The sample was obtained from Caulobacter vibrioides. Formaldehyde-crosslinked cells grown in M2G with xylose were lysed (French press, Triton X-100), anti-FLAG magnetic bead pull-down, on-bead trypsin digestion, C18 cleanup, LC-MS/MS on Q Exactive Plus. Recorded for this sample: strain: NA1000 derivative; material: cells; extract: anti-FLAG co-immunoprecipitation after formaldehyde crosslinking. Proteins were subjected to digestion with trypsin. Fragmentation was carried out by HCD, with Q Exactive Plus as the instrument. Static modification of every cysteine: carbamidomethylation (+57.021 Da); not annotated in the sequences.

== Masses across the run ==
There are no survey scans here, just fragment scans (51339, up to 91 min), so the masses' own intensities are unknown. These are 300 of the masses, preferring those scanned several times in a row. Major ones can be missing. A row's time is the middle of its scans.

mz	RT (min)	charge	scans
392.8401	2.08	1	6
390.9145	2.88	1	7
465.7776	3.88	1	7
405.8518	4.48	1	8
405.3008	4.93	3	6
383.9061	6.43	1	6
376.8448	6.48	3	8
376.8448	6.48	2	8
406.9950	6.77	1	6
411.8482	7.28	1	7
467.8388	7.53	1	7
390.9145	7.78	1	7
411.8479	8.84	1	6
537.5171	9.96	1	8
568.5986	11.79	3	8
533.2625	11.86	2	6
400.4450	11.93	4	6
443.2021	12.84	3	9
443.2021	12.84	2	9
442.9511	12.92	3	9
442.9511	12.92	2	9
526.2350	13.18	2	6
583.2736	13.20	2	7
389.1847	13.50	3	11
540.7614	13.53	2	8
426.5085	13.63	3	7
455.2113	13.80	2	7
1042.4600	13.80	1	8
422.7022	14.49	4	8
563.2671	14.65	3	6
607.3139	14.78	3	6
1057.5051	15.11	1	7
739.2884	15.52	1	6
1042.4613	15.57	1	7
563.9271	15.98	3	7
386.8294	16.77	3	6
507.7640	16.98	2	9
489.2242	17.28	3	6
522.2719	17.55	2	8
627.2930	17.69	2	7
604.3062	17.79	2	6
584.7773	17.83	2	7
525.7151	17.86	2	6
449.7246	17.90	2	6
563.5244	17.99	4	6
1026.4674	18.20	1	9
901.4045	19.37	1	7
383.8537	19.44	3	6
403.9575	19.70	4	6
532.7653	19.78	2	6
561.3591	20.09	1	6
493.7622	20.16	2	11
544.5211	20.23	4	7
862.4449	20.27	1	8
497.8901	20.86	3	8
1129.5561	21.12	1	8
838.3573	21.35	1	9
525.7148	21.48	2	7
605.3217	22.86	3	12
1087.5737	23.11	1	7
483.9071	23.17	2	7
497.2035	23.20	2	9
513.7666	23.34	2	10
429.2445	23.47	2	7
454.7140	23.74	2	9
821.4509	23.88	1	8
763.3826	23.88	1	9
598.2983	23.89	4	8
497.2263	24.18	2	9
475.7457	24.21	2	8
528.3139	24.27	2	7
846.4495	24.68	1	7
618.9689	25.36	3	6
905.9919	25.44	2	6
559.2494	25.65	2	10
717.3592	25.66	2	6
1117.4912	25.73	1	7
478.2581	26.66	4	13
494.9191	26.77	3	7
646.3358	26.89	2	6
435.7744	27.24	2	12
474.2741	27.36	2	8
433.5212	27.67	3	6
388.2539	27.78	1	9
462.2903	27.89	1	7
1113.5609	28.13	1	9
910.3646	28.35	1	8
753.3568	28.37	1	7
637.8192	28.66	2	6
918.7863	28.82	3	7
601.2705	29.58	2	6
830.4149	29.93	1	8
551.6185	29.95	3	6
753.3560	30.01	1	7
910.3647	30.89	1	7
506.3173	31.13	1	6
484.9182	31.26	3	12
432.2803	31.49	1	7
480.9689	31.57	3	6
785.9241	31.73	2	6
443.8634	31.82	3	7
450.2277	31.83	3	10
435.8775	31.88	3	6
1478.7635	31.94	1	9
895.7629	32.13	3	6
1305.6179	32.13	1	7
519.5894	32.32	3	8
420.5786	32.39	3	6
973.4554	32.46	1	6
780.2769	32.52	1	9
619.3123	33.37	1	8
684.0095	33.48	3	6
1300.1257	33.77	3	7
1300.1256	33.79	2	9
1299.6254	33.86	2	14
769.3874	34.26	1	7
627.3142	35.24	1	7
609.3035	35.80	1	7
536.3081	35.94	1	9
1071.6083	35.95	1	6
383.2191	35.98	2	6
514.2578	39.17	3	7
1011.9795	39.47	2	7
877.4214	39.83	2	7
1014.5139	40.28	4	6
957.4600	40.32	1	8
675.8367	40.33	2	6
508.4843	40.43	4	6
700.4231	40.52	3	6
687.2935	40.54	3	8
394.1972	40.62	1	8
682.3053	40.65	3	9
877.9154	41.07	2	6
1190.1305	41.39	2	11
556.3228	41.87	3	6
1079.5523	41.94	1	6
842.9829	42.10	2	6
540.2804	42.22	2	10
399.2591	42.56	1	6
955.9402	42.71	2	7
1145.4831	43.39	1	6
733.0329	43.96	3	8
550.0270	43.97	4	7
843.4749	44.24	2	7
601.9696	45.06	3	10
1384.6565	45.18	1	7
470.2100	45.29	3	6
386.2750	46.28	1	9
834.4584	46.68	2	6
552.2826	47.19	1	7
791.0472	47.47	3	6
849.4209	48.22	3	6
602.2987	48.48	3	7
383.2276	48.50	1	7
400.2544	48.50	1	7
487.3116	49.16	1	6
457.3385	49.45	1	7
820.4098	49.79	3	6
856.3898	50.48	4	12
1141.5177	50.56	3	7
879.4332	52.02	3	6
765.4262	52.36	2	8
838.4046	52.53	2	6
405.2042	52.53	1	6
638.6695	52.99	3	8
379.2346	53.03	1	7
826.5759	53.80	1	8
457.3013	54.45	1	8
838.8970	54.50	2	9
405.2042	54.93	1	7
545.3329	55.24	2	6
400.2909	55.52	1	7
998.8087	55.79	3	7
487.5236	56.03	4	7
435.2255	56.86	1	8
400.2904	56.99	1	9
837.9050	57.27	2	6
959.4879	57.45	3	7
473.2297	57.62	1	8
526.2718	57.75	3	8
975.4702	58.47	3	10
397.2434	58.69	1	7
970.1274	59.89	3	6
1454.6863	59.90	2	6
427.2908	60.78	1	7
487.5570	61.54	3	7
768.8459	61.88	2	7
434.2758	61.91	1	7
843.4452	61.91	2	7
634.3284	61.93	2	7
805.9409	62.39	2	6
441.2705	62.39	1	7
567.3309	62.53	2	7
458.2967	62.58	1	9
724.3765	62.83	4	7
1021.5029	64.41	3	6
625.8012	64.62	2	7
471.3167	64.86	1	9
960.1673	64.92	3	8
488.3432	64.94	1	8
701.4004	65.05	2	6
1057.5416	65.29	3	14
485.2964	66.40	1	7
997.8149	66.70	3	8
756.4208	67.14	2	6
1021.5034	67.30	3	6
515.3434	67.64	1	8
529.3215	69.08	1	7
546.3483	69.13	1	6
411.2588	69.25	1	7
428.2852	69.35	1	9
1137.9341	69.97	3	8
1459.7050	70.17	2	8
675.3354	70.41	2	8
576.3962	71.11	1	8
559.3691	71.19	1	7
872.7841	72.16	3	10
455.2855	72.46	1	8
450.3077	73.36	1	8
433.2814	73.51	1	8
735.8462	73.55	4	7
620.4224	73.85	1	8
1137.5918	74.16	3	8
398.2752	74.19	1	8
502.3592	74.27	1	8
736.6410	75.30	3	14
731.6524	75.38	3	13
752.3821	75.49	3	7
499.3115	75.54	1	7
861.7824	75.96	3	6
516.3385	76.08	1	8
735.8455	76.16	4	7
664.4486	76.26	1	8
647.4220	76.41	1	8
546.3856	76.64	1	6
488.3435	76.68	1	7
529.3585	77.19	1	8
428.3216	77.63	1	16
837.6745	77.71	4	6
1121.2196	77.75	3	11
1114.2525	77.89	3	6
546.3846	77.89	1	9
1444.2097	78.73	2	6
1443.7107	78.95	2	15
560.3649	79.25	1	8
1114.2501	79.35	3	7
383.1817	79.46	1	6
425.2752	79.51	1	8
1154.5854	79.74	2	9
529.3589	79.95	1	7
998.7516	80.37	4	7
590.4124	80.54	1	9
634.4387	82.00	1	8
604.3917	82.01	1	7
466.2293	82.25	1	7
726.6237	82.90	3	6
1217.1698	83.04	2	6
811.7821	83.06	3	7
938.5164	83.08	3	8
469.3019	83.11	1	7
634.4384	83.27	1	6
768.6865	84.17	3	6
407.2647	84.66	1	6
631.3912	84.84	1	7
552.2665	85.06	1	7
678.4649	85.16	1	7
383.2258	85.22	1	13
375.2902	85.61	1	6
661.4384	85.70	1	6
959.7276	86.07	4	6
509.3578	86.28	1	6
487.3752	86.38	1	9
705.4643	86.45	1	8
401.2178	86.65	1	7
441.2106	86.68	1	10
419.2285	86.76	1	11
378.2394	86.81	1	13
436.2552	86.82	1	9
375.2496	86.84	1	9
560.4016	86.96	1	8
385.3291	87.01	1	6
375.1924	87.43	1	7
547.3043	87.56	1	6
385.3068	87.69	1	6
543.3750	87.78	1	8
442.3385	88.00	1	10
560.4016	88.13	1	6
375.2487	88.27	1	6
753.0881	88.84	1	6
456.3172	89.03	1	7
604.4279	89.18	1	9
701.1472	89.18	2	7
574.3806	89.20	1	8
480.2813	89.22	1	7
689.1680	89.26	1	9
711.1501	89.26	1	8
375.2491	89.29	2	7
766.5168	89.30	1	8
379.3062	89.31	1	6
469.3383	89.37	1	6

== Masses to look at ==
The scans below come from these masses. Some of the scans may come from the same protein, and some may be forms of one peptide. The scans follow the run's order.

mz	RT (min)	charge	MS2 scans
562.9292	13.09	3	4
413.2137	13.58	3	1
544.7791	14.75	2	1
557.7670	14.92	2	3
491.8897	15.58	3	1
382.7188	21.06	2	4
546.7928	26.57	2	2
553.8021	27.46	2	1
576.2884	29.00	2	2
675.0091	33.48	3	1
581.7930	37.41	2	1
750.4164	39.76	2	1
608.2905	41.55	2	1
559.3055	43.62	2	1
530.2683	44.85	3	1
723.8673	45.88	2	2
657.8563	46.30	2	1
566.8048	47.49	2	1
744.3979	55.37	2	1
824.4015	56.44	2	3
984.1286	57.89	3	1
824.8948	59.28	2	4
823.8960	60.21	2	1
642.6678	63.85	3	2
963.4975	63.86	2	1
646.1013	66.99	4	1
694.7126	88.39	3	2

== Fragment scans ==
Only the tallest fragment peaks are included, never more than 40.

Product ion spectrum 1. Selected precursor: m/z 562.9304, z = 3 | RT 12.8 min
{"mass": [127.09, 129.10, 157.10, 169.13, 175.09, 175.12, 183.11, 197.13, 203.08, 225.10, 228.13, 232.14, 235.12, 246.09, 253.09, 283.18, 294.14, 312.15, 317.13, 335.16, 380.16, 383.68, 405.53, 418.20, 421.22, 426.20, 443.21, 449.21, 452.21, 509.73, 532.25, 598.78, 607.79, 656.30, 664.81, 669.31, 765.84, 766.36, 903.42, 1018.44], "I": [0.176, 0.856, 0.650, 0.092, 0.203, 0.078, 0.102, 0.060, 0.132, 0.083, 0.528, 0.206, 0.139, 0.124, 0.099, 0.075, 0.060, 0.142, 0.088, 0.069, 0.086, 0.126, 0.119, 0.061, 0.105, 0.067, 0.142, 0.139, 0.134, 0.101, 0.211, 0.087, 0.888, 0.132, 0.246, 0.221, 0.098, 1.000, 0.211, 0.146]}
Peptide call: GVAMNPVDHPHGGGEGR
Confidence in the match: firm, 99%
Matched peaks:
129.10	a2
157.10	b2
169.13	int. PV-CO
175.09	int. AM-CO
175.12	y1
197.13	int. PV
203.08	int. AM
225.10	int. DH-CO
228.13	b3
232.14	y2
235.12	int. HP
246.09	int. MN
253.09	int. DH
312.15	int. PVD
317.13	int. AMN
335.16	y7++
383.68	y8++
426.20	int. NPVD
443.21	y9-H2O++
449.21	int. PVDH
452.21	y9++
509.73	y10++
532.25	y6
598.78	y12-H2O++
607.79	y12++
656.30	y13-NH3++
664.81	y13++
669.31	y7
765.84	y15++
766.36	y8
903.42	y9
1018.44	y10

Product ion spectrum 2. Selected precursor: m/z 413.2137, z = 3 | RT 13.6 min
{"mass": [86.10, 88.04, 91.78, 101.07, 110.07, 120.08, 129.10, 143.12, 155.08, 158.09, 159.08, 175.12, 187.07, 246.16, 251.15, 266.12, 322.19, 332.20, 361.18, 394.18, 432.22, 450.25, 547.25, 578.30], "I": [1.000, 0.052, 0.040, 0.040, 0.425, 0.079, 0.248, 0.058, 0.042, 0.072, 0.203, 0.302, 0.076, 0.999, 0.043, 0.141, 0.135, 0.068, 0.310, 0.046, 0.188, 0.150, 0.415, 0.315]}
Peptide call: ALHQAGLDADAR
Confidence in the match: firm, 99%
Matched peaks:
86.10	imm. L/I
88.04	imm. D
101.07	imm. Q
110.07	imm. H
158.09	y1-NH3
159.08	int. DA-CO
175.12	y1
187.07	int. DA
246.16	y2
251.15	int. LH
266.12	int. HQ
322.19	b3
361.18	y3
394.18	int. HQAG
432.22	y4
450.25	b4
547.25	y5
578.30	b6

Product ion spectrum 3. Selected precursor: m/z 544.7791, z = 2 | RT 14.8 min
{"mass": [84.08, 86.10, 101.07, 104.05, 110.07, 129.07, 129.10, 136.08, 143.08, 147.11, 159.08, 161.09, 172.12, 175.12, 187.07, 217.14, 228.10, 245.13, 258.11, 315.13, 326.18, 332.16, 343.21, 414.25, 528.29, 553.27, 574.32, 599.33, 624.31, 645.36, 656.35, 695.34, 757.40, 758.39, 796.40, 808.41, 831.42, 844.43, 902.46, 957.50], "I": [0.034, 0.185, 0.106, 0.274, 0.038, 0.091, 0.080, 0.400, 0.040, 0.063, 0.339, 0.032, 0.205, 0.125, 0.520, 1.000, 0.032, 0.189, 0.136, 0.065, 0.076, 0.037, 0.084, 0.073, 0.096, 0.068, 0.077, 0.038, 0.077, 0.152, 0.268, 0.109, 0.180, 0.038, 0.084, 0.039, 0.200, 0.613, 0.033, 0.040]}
Peptide call: MLSTGANAPAR
Confidence in the match: firm, 99%
Matched peaks:
86.10	imm. L/I
101.07	int. GA-CO
104.05	imm. M
129.07	int. GA
159.08	int. TG
175.12	y1
217.14	a2
245.13	b2
326.18	y3-NH3
332.16	b3
343.21	y3
414.25	y4
528.29	y5
599.33	y6
656.35	y7
757.40	y8
844.43	y9
Further peaks fit a co-eluting peptide: DAAGEAGQELK (2+), giving y1 147.11, b2 187.07, b3 258.11, b4 315.13, y5 574.32, y6 645.36, y8 831.42, y9 902.46

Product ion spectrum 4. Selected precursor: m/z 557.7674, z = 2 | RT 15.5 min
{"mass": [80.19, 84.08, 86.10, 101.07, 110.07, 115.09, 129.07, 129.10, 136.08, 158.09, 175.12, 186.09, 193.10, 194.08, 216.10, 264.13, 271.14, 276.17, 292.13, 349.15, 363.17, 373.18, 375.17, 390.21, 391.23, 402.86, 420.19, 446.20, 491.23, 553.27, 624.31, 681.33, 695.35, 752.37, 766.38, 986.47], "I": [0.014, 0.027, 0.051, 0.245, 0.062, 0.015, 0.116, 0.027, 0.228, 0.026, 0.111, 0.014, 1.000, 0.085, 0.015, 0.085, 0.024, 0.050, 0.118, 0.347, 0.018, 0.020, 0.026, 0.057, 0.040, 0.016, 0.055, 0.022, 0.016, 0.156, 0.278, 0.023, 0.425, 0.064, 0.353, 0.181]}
Peptide call: QYLDTM[+15.9949]ATR
Confidence in the match: good, 90%
Matched peaks:
86.10	imm. L/I
101.07	a1
136.08	imm. Y
158.09	y1-NH3
175.12	y1
264.13	a2
276.17	y2
292.13	b2
986.47	y8

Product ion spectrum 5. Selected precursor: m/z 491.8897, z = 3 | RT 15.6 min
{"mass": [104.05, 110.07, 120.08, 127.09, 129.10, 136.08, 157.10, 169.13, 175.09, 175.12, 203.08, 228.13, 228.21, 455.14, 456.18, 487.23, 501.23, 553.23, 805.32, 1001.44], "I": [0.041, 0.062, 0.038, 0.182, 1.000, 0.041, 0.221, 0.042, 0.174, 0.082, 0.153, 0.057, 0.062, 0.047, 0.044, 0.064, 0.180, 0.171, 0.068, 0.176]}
Compared with scan 1, the neutral mass is about 213.12 Da lighter. Recurring here: scan 1's b2 and b3. Moved by the same mass, divided by the ion's charge: that scan's y7 to 456.18 (y5 here), y8 to 553.23 (y6 here), y10 to 805.32 (y8 here), y12++ to 501.23 (y10++ here).
Peptide call: GVAMNPVDHPHGGGE
Confidence in the match: good, 90%
Matched peaks:
104.05	imm. M
110.07	imm. H
129.10	a2
157.10	b2
175.09	int. AM-CO
203.08	int. AM
228.13	b3
456.18	y5
501.23	y10++
553.23	y6
805.32	y8
1001.44	y10

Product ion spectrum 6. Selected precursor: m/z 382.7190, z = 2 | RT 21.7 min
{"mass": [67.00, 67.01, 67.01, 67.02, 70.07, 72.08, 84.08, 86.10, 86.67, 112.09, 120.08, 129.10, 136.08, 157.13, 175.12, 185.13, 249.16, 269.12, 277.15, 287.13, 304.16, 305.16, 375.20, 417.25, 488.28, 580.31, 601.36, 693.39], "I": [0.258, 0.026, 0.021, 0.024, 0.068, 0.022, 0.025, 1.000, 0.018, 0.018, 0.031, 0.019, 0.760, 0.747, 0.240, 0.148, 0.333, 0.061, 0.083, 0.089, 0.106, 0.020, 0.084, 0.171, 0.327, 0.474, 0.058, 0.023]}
Peptide call: AIAAAYGK
Confidence in the match: good, 85%
Matched peaks:
84.08	imm. K-NH3
86.10	imm. L/I
129.10	y1-H2O
136.08	imm. Y
157.13	a2
185.13	b2
580.31	y6
693.39	y7

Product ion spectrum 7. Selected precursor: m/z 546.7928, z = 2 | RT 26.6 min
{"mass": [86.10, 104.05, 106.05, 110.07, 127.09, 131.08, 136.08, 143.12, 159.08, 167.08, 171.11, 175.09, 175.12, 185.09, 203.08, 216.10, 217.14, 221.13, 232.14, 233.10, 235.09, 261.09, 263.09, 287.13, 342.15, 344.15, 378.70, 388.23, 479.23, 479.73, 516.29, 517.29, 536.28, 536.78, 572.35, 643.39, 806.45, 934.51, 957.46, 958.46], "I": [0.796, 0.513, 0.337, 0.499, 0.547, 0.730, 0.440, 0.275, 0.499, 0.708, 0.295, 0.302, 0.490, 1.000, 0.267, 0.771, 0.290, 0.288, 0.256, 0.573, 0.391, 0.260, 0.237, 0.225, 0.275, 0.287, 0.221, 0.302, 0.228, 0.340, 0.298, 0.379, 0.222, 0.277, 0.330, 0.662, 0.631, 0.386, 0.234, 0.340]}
Peptide call: SAGAYAQLVGR
Confidence in the match: firm, 99%
Matched peaks:
86.10	imm. L/I
131.08	a2
136.08	imm. Y
159.08	b2
175.12	y1
216.10	b3
232.14	y2
287.13	b4
572.35	y5
643.39	y6
806.45	y7
934.51	y9

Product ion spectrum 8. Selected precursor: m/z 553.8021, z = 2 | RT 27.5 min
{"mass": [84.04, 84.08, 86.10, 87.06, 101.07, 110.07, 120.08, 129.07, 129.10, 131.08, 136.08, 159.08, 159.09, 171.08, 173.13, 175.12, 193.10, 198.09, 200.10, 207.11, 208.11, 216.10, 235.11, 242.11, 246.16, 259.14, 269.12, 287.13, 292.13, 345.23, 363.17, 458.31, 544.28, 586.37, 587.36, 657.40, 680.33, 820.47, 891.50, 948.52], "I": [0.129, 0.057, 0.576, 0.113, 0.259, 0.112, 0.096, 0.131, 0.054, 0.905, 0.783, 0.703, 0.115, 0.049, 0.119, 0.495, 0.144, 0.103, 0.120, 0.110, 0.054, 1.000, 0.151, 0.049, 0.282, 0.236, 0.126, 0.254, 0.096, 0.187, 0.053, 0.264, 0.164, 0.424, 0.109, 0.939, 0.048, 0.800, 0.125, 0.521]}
Relative to scan 7, the neutral mass is about 14.02 Da heavier. Recurring here: scan 7's b2, b3 and b4. Shifted by that mass: scan 7's y2 to 246.16, y5 to 586.37, y6 to 657.40, y7 to 820.47, y9 to 948.52.
Peptide call: SAGAYAQLVGR[+14.0157]
Confidence in the match: fair, 75%
Matched peaks:
84.04	imm. Q-NH3
86.10	imm. L/I
101.07	imm. Q
129.07	int. AG
131.08	a2
136.08	imm. Y
159.08	b2
198.09	b3-H2O
200.10	int. AQ
207.11	int. AY-CO
216.10	b3
235.11	int. AY
246.16	y2
259.14	a4
269.12	b4-H2O
287.13	b4
292.13	int. GAY
345.23	y3
363.17	int. YAQ
458.31	y4
586.37	y5
657.40	y6
820.47	y7
891.50	y8
948.52	y9

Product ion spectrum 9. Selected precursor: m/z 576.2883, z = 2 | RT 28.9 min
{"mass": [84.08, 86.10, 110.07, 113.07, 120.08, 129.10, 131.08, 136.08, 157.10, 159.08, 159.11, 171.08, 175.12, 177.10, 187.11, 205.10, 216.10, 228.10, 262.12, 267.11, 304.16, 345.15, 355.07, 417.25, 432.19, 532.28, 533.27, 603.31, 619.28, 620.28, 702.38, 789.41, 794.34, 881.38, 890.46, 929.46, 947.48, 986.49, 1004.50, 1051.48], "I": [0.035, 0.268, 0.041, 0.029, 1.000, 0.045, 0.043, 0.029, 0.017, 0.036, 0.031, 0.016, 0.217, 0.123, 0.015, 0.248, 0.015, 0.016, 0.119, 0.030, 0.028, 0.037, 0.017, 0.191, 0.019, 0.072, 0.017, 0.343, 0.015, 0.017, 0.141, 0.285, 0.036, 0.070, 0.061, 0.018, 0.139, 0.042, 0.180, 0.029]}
Peptide call: FGGTSVADLER
Confidence in the match: firm, 99%
Matched peaks:
86.10	imm. L/I
120.08	imm. F
131.08	int. GT-CO
159.08	int. GT
159.11	int. SV-CO
175.12	y1
177.10	a2
187.11	int. SV
205.10	b2
216.10	int. GGT
262.12	b3
304.16	y2
345.15	b4-H2O
417.25	y3
432.19	b5-H2O
532.28	y4
603.31	y5
702.38	y6
789.41	y7
890.46	y8
929.46	y9-H2O
947.48	y9
986.49	y10-H2O
1004.50	y10

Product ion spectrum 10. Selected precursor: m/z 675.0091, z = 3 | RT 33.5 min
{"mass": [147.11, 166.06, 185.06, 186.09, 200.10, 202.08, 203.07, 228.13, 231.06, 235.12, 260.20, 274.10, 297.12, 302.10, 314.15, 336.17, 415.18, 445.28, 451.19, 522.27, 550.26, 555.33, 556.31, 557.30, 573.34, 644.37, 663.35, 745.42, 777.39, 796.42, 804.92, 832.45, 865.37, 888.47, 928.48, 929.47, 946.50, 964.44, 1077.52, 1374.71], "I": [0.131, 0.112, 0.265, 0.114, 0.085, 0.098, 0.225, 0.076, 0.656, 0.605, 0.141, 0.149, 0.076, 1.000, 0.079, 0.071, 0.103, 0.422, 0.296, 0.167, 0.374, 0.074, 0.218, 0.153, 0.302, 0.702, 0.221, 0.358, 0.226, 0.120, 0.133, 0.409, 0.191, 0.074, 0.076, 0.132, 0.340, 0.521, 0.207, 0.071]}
Peptide call: DDAIPHTDVLNSTAQGQLK
Confidence in the match: firm, 99%
Matched peaks:
147.11	y1
186.09	int. QG
200.10	int. AQ
202.08	int. NS
203.07	a2
228.13	int. LN
231.06	b2
235.12	int. PH
260.20	y2
274.10	a3
302.10	b3
314.15	int. QGQ
336.17	int. PHT
415.18	b4
445.28	y4
451.19	int. PHTD
550.26	int. PHTDV
556.31	y5-NH3
573.34	y5
644.37	y6
663.35	int. PHTDVL
745.42	y7
804.92	y15++
832.45	y8
865.37	b8
888.47	y17-NH3++
928.48	y9-H2O
929.47	y9-NH3
946.50	y9
964.44	b9
1077.52	b10
1374.71	y13

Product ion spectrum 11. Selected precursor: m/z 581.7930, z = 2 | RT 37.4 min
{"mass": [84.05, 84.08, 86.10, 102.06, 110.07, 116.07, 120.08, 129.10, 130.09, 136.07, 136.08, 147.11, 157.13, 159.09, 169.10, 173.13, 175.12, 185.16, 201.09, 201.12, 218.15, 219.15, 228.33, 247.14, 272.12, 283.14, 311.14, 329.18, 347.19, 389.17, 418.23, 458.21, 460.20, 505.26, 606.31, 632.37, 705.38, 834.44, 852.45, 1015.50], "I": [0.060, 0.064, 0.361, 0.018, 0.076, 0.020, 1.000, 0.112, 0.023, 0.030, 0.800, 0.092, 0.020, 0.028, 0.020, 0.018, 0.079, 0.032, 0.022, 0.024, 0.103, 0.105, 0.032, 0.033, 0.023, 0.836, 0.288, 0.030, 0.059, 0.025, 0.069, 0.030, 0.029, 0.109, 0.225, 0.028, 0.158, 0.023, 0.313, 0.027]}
Peptide call: FYFVTSAEAK
Confidence in the match: firm, 99%
Matched peaks:
84.05	imm. E-H2O
84.08	imm. K-NH3
102.06	imm. E
120.08	imm. F
129.10	y1-H2O
130.09	y1-NH3
136.08	imm. Y
147.11	y1
201.09	int. AE
201.12	y2-NH3
218.15	y2
219.15	int. FV-CO
247.14	int. FV
272.12	int. AEA
283.14	a2
311.14	b2
329.18	y3-H2O
347.19	y3
389.17	int. TSAE
418.23	y4
458.21	b3
505.26	y5
606.31	y6
705.38	y7
834.44	y8-H2O
852.45	y8
1015.50	y9

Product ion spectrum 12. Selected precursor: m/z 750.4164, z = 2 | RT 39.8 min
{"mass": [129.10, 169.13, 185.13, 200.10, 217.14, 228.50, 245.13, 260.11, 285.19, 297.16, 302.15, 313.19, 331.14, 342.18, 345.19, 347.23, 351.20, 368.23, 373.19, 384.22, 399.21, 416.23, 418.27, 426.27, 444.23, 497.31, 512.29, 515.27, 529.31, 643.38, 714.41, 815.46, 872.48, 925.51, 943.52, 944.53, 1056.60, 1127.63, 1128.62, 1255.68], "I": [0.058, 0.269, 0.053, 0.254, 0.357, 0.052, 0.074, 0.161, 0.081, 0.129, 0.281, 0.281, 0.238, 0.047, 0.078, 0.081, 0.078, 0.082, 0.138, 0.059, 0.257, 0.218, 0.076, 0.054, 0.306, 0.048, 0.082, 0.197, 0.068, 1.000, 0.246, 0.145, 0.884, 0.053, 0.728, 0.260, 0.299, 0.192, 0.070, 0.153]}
Peptide call: LMGAALAGTAPGAASLK
Confidence in the match: firm, 99%
Matched peaks:
129.10	y1-H2O
185.13	int. AL
200.10	int. GAA
217.14	a2
245.13	b2
260.11	int. MGA
297.16	int. APGA
302.15	b3
313.19	int. GAAL
331.14	int. MGAA
345.19	a4
347.23	y3
373.19	b4
416.23	a5
418.27	y4
444.23	b5
643.38	y7
714.41	y8
815.46	y9
872.48	y10
925.51	y11-H2O
943.52	y11
1056.60	y12
1127.63	y13
1255.68	y15

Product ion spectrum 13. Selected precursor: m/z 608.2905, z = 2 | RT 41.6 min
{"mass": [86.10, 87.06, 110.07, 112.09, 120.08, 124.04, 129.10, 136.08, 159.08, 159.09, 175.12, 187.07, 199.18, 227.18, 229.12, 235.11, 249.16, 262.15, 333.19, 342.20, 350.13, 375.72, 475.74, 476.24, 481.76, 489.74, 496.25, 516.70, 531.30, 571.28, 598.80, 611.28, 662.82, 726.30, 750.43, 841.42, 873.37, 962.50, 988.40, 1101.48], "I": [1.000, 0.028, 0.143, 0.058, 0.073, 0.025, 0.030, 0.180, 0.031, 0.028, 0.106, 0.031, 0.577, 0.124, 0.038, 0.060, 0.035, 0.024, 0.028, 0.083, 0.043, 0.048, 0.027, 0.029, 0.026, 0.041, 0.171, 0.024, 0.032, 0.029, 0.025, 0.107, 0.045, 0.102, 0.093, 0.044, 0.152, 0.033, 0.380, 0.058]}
Peptide call: no peptide assigned
Part of the spectrum fits: LLDFDDYASR (2+), giving y1 175.12, b2 227.18, y2 262.15, y3 333.19, b3 342.20, y4 496.25, y5 611.28, y6 726.30, y7 873.37, y8 988.40, y9 1101.48

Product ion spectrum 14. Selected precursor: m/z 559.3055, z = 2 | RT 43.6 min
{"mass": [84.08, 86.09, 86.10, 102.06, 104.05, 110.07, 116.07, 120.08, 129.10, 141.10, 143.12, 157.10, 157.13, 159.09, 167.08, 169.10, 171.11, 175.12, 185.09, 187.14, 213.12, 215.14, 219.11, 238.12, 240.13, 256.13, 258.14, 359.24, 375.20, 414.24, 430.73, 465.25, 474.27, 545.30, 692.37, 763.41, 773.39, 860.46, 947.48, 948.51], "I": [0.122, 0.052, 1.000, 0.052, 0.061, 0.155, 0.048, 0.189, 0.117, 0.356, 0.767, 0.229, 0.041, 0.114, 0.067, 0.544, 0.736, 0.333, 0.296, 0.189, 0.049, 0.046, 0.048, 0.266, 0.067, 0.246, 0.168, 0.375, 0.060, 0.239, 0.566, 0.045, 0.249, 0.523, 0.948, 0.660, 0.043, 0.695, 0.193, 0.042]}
Peptide call: GLSPAFADLAR
Confidence in the match: firm, 99%
Matched peaks:
86.10	imm. L/I
120.08	imm. F
141.10	int. PA-CO
143.12	a2
157.10	int. SP-CO
167.08	int. SP-H2O
169.10	int. PA
171.11	b2
175.12	y1
185.09	int. SP
219.11	int. AF
238.12	int. SPA-H2O
240.13	b3-H2O
256.13	int. SPA
258.14	b3
359.24	y3
430.73	y8++
465.25	y9-H2O++
474.27	y4
545.30	y5
692.37	y6
763.41	y7
860.46	y8
947.48	y9

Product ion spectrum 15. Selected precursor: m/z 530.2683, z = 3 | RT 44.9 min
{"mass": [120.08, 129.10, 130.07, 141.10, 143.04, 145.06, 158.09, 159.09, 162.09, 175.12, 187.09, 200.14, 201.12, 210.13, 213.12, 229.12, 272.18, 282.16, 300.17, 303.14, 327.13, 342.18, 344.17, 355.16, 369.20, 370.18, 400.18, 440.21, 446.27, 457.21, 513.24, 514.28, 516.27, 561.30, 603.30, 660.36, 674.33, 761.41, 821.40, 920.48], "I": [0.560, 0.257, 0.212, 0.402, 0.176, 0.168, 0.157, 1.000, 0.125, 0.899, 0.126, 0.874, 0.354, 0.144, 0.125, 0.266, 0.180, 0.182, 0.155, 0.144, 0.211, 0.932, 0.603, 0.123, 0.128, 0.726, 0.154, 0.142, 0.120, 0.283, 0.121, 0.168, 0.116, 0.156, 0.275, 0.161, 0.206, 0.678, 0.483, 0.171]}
Peptide call: GATPDNLVFASFGHR
Confidence in the match: firm, 99%
Matched peaks:
120.08	imm. F
158.09	y1-NH3
175.12	y1
327.13	int. PDN
369.20	y3
440.21	int. PDNL
516.27	y4
603.30	y5
674.33	y6
821.40	y7
920.48	y8
Further peaks fit a co-eluting peptide: LWTVDITGR (2+), giving b2 300.17, y4 446.27, y5 561.30, y6 660.36, y7 761.41

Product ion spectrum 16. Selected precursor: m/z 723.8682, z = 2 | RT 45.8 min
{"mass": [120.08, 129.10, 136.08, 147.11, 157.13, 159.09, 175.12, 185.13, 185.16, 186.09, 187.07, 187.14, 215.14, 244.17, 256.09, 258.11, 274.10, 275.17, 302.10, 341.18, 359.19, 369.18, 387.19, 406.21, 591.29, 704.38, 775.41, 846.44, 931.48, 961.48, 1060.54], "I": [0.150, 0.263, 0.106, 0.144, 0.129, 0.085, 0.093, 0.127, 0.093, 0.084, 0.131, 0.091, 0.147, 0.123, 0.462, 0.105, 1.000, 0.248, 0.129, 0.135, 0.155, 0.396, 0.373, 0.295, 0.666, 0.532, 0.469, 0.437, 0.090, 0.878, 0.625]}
Peptide call: GDTLVDAAIGQMGAK
Confidence in the match: firm, 99%
Matched peaks:
129.10	y1-H2O
147.11	y1
157.13	int. AI-CO
185.13	int. AI
186.09	int. GQ
187.07	int. DA
187.14	int. TL-CO
215.14	int. TL
256.09	b3-H2O
258.11	int. DAA
274.10	b3
275.17	y3
359.19	a4
369.18	b4-H2O
387.19	b4
406.21	y4
591.29	y6
704.38	y7
775.41	y8
846.44	y9
961.48	y10
1060.54	y11

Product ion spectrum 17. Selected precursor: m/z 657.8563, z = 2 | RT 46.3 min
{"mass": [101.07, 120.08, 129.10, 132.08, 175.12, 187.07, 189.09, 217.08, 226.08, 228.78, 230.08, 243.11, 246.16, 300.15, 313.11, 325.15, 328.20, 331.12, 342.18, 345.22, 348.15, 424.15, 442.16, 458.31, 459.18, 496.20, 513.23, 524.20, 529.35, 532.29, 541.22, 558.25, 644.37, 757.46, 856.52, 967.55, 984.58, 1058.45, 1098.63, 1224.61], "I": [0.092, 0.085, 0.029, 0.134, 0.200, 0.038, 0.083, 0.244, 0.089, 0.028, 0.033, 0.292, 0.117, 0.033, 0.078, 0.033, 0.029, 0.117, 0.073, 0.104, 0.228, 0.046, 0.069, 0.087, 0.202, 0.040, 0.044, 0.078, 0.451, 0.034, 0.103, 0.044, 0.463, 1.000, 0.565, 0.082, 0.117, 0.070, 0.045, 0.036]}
Peptide call: TDNQVLDALVAR
Confidence in the match: firm, 99%
Matched peaks:
101.07	imm. Q
175.12	y1
187.07	int. DA
189.09	a2
217.08	b2
230.08	int. DN
243.11	int. NQ
246.16	y2
300.15	int. LDA
313.11	b3-H2O
328.20	y3-NH3
331.12	b3
342.18	int. NQV
345.22	y3
442.16	b4-NH3
458.31	y4
459.18	b4
529.35	y5
541.22	b5-NH3
558.25	b5
644.37	y6
757.46	y7
856.52	y8
967.55	y9-NH3
984.58	y9
1098.63	y10

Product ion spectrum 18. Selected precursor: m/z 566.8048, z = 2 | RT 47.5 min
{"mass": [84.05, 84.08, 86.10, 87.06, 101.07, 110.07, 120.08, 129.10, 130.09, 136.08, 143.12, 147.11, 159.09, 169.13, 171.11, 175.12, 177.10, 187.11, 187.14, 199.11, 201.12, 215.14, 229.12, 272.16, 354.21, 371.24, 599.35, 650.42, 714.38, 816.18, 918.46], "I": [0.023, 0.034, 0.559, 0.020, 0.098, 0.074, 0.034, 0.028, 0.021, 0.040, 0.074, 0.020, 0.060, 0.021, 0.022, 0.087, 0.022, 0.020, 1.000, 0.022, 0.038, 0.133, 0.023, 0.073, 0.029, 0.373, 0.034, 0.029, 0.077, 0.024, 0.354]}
Peptide call: TIGFDIDPVR
Confidence in the match: firm, 99%
Matched peaks:
86.10	imm. L/I
120.08	imm. F
143.12	int. IG-CO
171.11	int. IG
175.12	y1
187.14	a2
201.12	int. DI-CO
215.14	b2
229.12	int. DI
272.16	b3
354.21	y3-NH3
371.24	y3
599.35	y5
714.38	y6
918.46	y8

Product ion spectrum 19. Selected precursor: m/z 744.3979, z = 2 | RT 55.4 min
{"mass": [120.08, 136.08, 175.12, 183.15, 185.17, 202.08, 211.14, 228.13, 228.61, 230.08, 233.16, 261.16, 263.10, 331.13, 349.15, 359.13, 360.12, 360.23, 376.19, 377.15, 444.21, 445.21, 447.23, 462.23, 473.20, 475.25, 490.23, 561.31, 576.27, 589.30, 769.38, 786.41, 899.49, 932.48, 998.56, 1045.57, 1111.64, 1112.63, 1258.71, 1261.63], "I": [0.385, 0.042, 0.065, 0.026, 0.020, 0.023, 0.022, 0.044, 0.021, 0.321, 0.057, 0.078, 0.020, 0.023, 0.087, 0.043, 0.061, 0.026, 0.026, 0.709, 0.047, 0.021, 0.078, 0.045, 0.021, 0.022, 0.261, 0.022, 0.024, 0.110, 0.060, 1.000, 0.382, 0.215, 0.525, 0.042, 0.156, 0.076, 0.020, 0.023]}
Peptide call: NDFIVIPIEGGGTR
Confidence in the match: firm, 99%
Matched peaks:
120.08	imm. F
175.12	y1
183.15	int. IP-CO
202.08	a2
211.14	int. IP
230.08	b2
233.16	int. FI-CO
261.16	int. FI
263.10	int. DF
349.15	a3
359.13	b3-H2O
360.12	b3-NH3
360.23	int. FIV
376.19	int. DFI
377.15	b3
447.23	y5
462.23	a4
473.20	b4-NH3
475.25	int. DFIV
490.23	b4
576.27	y6
589.30	b5
769.38	y8-NH3
786.41	y8
899.49	y9
998.56	y10
1111.64	y11
1258.71	y12

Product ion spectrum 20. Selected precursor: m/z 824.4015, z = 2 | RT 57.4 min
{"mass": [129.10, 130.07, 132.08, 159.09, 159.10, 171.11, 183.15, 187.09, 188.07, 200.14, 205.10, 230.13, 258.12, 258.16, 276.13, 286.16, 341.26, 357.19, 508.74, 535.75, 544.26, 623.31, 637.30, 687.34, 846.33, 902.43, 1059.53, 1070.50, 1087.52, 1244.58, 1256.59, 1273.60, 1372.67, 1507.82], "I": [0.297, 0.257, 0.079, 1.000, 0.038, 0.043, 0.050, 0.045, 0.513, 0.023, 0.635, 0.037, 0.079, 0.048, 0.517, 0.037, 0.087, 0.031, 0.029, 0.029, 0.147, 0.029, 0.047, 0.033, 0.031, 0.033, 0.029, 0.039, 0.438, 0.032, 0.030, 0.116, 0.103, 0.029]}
Peptide call: KM[+15.9949]GAPLTDDGADEIAK
Confidence in the match: tentative, 60%
Matched peaks:
129.10	y1-H2O
200.14	y2-H2O
258.12	b2-H2O
276.13	b2
1244.58	y12
1372.67	y14

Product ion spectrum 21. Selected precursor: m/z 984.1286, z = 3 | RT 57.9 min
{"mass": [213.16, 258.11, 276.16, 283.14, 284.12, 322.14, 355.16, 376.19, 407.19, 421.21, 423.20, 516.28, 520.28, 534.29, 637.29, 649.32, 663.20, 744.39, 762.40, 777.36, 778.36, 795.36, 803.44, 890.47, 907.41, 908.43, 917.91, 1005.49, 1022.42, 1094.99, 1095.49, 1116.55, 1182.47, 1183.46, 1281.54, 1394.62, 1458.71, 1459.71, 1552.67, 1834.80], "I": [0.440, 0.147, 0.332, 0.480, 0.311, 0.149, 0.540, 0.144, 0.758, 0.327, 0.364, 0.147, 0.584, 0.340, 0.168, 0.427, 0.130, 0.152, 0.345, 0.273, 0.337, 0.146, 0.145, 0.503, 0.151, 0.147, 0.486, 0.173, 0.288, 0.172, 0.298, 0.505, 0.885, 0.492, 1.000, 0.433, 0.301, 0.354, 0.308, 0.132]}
Peptide call: VLSSFVEPGEAPGQGTIVCDEEEIMEK
Confidence in the match: firm, 99%
Matched peaks:
213.16	b2
258.11	int. GEA
276.16	y2
283.14	int. PGQ
284.12	int. EPG
322.14	int. SSF
355.16	int. PGEA
376.19	int. FVE
407.19	y3
421.21	int. SSFV
516.28	b5-H2O
520.28	y4
534.29	b5
649.32	y5
744.39	b7-H2O
762.40	b7
778.36	y6
907.41	y7
917.91	y16++
1022.42	y8
1094.99	y20++
1095.49	y20++ M+1
1116.55	b11
1182.47	y9
1281.54	y10
1394.62	y11
1552.67	y13
1834.80	y16

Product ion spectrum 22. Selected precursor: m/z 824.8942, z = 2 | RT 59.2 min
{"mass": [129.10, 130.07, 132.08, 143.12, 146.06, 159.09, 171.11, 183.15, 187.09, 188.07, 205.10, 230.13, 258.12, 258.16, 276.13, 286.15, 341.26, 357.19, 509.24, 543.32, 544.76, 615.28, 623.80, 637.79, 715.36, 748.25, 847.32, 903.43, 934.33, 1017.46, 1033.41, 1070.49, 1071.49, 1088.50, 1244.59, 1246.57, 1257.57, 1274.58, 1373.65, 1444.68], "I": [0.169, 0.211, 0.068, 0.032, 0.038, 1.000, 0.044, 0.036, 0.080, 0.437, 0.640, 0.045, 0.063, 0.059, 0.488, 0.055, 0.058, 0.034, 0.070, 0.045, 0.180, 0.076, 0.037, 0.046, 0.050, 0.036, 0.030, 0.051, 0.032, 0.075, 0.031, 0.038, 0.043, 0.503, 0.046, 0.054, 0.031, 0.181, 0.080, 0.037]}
Peptide call: not identified

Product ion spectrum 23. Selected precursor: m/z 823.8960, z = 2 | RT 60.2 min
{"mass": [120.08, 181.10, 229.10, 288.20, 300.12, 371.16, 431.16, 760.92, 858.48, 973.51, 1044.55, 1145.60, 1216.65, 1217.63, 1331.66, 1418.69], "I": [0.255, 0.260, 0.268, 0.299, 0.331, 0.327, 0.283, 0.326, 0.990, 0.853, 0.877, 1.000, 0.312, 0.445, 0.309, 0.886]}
Peptide call: MPSDATADAWLAELR
Confidence in the match: firm, 99%
Matched peaks:
229.10	b2
288.20	y2
300.12	int. PSD
371.16	int. PSDA
431.16	b4
858.48	y7
973.51	y8
1044.55	y9
1145.60	y10
1216.65	y11
1331.66	y12
1418.69	y13

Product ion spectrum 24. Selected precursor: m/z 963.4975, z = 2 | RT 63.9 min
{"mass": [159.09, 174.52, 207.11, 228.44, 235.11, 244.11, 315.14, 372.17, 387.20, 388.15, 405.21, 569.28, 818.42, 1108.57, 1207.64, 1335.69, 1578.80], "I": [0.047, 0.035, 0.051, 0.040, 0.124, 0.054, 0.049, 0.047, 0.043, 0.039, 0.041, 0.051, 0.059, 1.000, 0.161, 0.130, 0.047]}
Peptide call: SFLGWQVPILTDEAHGR
Confidence in the match: good, 90%
Matched peaks:
159.09	imm. W
207.11	a2
235.11	b2
244.11	int. GW
315.14	int. WQ
387.20	b4-H2O
405.21	b4
569.28	y5
818.42	b7
1108.57	y10
1207.64	y11
1335.69	y12
1578.80	y14

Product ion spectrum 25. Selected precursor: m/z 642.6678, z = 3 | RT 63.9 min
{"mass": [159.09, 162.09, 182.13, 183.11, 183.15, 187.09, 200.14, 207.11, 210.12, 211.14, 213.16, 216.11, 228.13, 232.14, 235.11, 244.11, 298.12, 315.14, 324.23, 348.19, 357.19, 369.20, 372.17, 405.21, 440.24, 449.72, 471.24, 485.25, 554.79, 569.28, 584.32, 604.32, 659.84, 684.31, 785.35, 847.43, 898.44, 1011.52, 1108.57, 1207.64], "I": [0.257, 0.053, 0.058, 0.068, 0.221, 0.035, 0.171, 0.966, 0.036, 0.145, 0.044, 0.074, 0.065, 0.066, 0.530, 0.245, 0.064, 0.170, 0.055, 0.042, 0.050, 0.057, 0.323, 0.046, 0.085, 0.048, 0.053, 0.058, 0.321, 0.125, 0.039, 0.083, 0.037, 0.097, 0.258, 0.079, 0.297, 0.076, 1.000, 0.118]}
Same neutral mass as scan 24, at another charge and at about the same time. The peaks in common include that scan's b2, b4, y5, y10 and y11.
Peptide call: SFLGWQVPILTDEAHGR
Confidence in the match: firm, 99%
Matched peaks:
159.09	imm. W
183.15	int. PI-CO
200.14	int. QV-CO
207.11	a2
211.14	int. PI
216.11	int. GW-CO
228.13	int. QV
232.14	y2
235.11	b2
244.11	int. GW
315.14	int. WQ
324.23	int. PIL
348.19	b3
357.19	int. LGW
369.20	y3
372.17	int. GWQ
405.21	b4
440.24	y4
449.72	y8++
471.24	int. GWQV
485.25	int. LGWQ
554.79	y10++
569.28	y5
604.32	y11++
659.84	y12-NH3++
684.31	y6
785.35	y7
898.44	y8
1011.52	y9
1108.57	y10
1207.64	y11

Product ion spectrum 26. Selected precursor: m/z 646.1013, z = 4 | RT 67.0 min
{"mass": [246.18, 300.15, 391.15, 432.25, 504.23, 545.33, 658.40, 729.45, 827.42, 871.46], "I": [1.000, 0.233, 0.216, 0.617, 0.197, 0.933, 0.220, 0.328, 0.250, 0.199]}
Peptide call: IKAELDEAQQLREEAQALLADVK
Confidence in the match: good, 90%
Matched peaks:
246.18	y2
300.15	int. LAD
432.25	y4
545.33	y5
658.40	y6
729.45	y7
827.42	b14++

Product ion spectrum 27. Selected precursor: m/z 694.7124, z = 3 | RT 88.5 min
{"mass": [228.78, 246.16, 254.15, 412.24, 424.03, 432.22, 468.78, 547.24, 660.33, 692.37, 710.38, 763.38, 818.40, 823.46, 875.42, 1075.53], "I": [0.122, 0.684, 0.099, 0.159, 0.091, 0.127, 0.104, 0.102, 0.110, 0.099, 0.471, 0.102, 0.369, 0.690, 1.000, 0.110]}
Peptide call: SPAQAAALLLASLGGTLDADAR
Confidence in the match: good, 90%
Matched peaks:
246.16	y2
432.22	y4
547.24	y5
660.33	y6
692.37	b8-H2O
710.38	b8
818.40	y8
823.46	b9
875.42	y9
1075.53	y11

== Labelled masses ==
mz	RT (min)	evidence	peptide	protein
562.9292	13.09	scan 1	GVAMNPVDHPHGGGEGR	rplB
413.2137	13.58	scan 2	ALHQAGLDADAR	Uncharacterized protein (A0A0H3CCD8)
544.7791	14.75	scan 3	MLSTGANAPAR	Uncharacterized protein (A0A0H3CCD8)
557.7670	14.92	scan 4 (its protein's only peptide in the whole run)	QYLDTM[+15.9949]ATR	RNA polymerase sigma factor (A0A0H3C7Z4) (rests on one peptide)
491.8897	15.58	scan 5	GVAMNPVDHPHGGGE	rplB
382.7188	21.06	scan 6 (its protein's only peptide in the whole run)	AIAAAYGK	Type 1 glutamine amidotransferase (GATase1)-like domain protein (A0A0H3C312) (rests on one peptide)
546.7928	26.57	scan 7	SAGAYAQLVGR	rplB
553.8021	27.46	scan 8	SAGAYAQLVGR[+14.0157] (uncertain)	rplB, if the peptide is right
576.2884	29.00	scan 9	FGGTSVADLER	Aspartokinase (A0A0H3C6R1)
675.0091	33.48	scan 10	DDAIPHTDVLNSTAQGQLK	CCNA_03428
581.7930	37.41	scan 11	FYFVTSAEAK	CCNA_00059
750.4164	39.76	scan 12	LMGAALAGTAPGAASLK	Uncharacterized protein (A0A0H3CCD8)
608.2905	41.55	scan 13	unknown	-
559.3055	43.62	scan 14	GLSPAFADLAR	Uncharacterized protein (A0A0H3CCD8)
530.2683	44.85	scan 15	GATPDNLVFASFGHR	Vitamin B12-dependent ribonucleotide reductase (A0A0H3C970)
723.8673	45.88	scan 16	GDTLVDAAIGQMGAK	atpF
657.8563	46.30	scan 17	TDNQVLDALVAR	Uncharacterized protein (A0A0H3CCD8)
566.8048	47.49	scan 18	TIGFDIDPVR	leuD
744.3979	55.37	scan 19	NDFIVIPIEGGGTR	ldtD
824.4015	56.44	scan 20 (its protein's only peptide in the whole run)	KM[+15.9949]GAPLTDDGADEIAK (uncertain)	ruvB, if the peptide is right (rests on one peptide)
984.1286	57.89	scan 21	VLSSFVEPGEAPGQGTIVCDEEEIMEK	Aspartokinase (A0A0H3C6R1)
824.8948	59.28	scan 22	unknown	-
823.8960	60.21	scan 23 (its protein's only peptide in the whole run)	MPSDATADAWLAELR	nadE (rests on one peptide)
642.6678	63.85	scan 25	SFLGWQVPILTDEAHGR	Aspartokinase (A0A0H3C6R1)
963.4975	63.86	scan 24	SFLGWQVPILTDEAHGR	Aspartokinase (A0A0H3C6R1)
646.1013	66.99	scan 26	IKAELDEAQQLREEAQALLADVK	atpF
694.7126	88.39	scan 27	SPAQAAALLLASLGGTLDADAR	Uncharacterized protein (A0A0H3CCD8)

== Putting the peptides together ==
- Scans 1, 5 and 7: 3 peptides of Large ribosomal subunit protein uL2 (rplB, B8H4D7). These scans cover residues 157-167 and 222-238 of its 279 residues. Scan 8 may belong here too.
- Scans 2, 3, 12, 14, 17 and 27: 6 peptides of Uncharacterized protein (CCNA_03102, A0A0H3CCD8). These scans cover residues 80-90, 92-102, 211-227, 369-380, 388-409 and 469-480 of its 494 residues.
- Scans 9, 21, 24 and 25: 3 peptides of Aspartokinase (CCNA_00886, A0A0H3C6R1). These scans cover residues 8-18, 99-115 and 232-258 of its 415 residues.
- Scans 16 and 26: 2 peptides of ATP synthase subunit b (atpF, Q9AB66). These scans cover residues 48-70 and 153-167 of its 169 residues.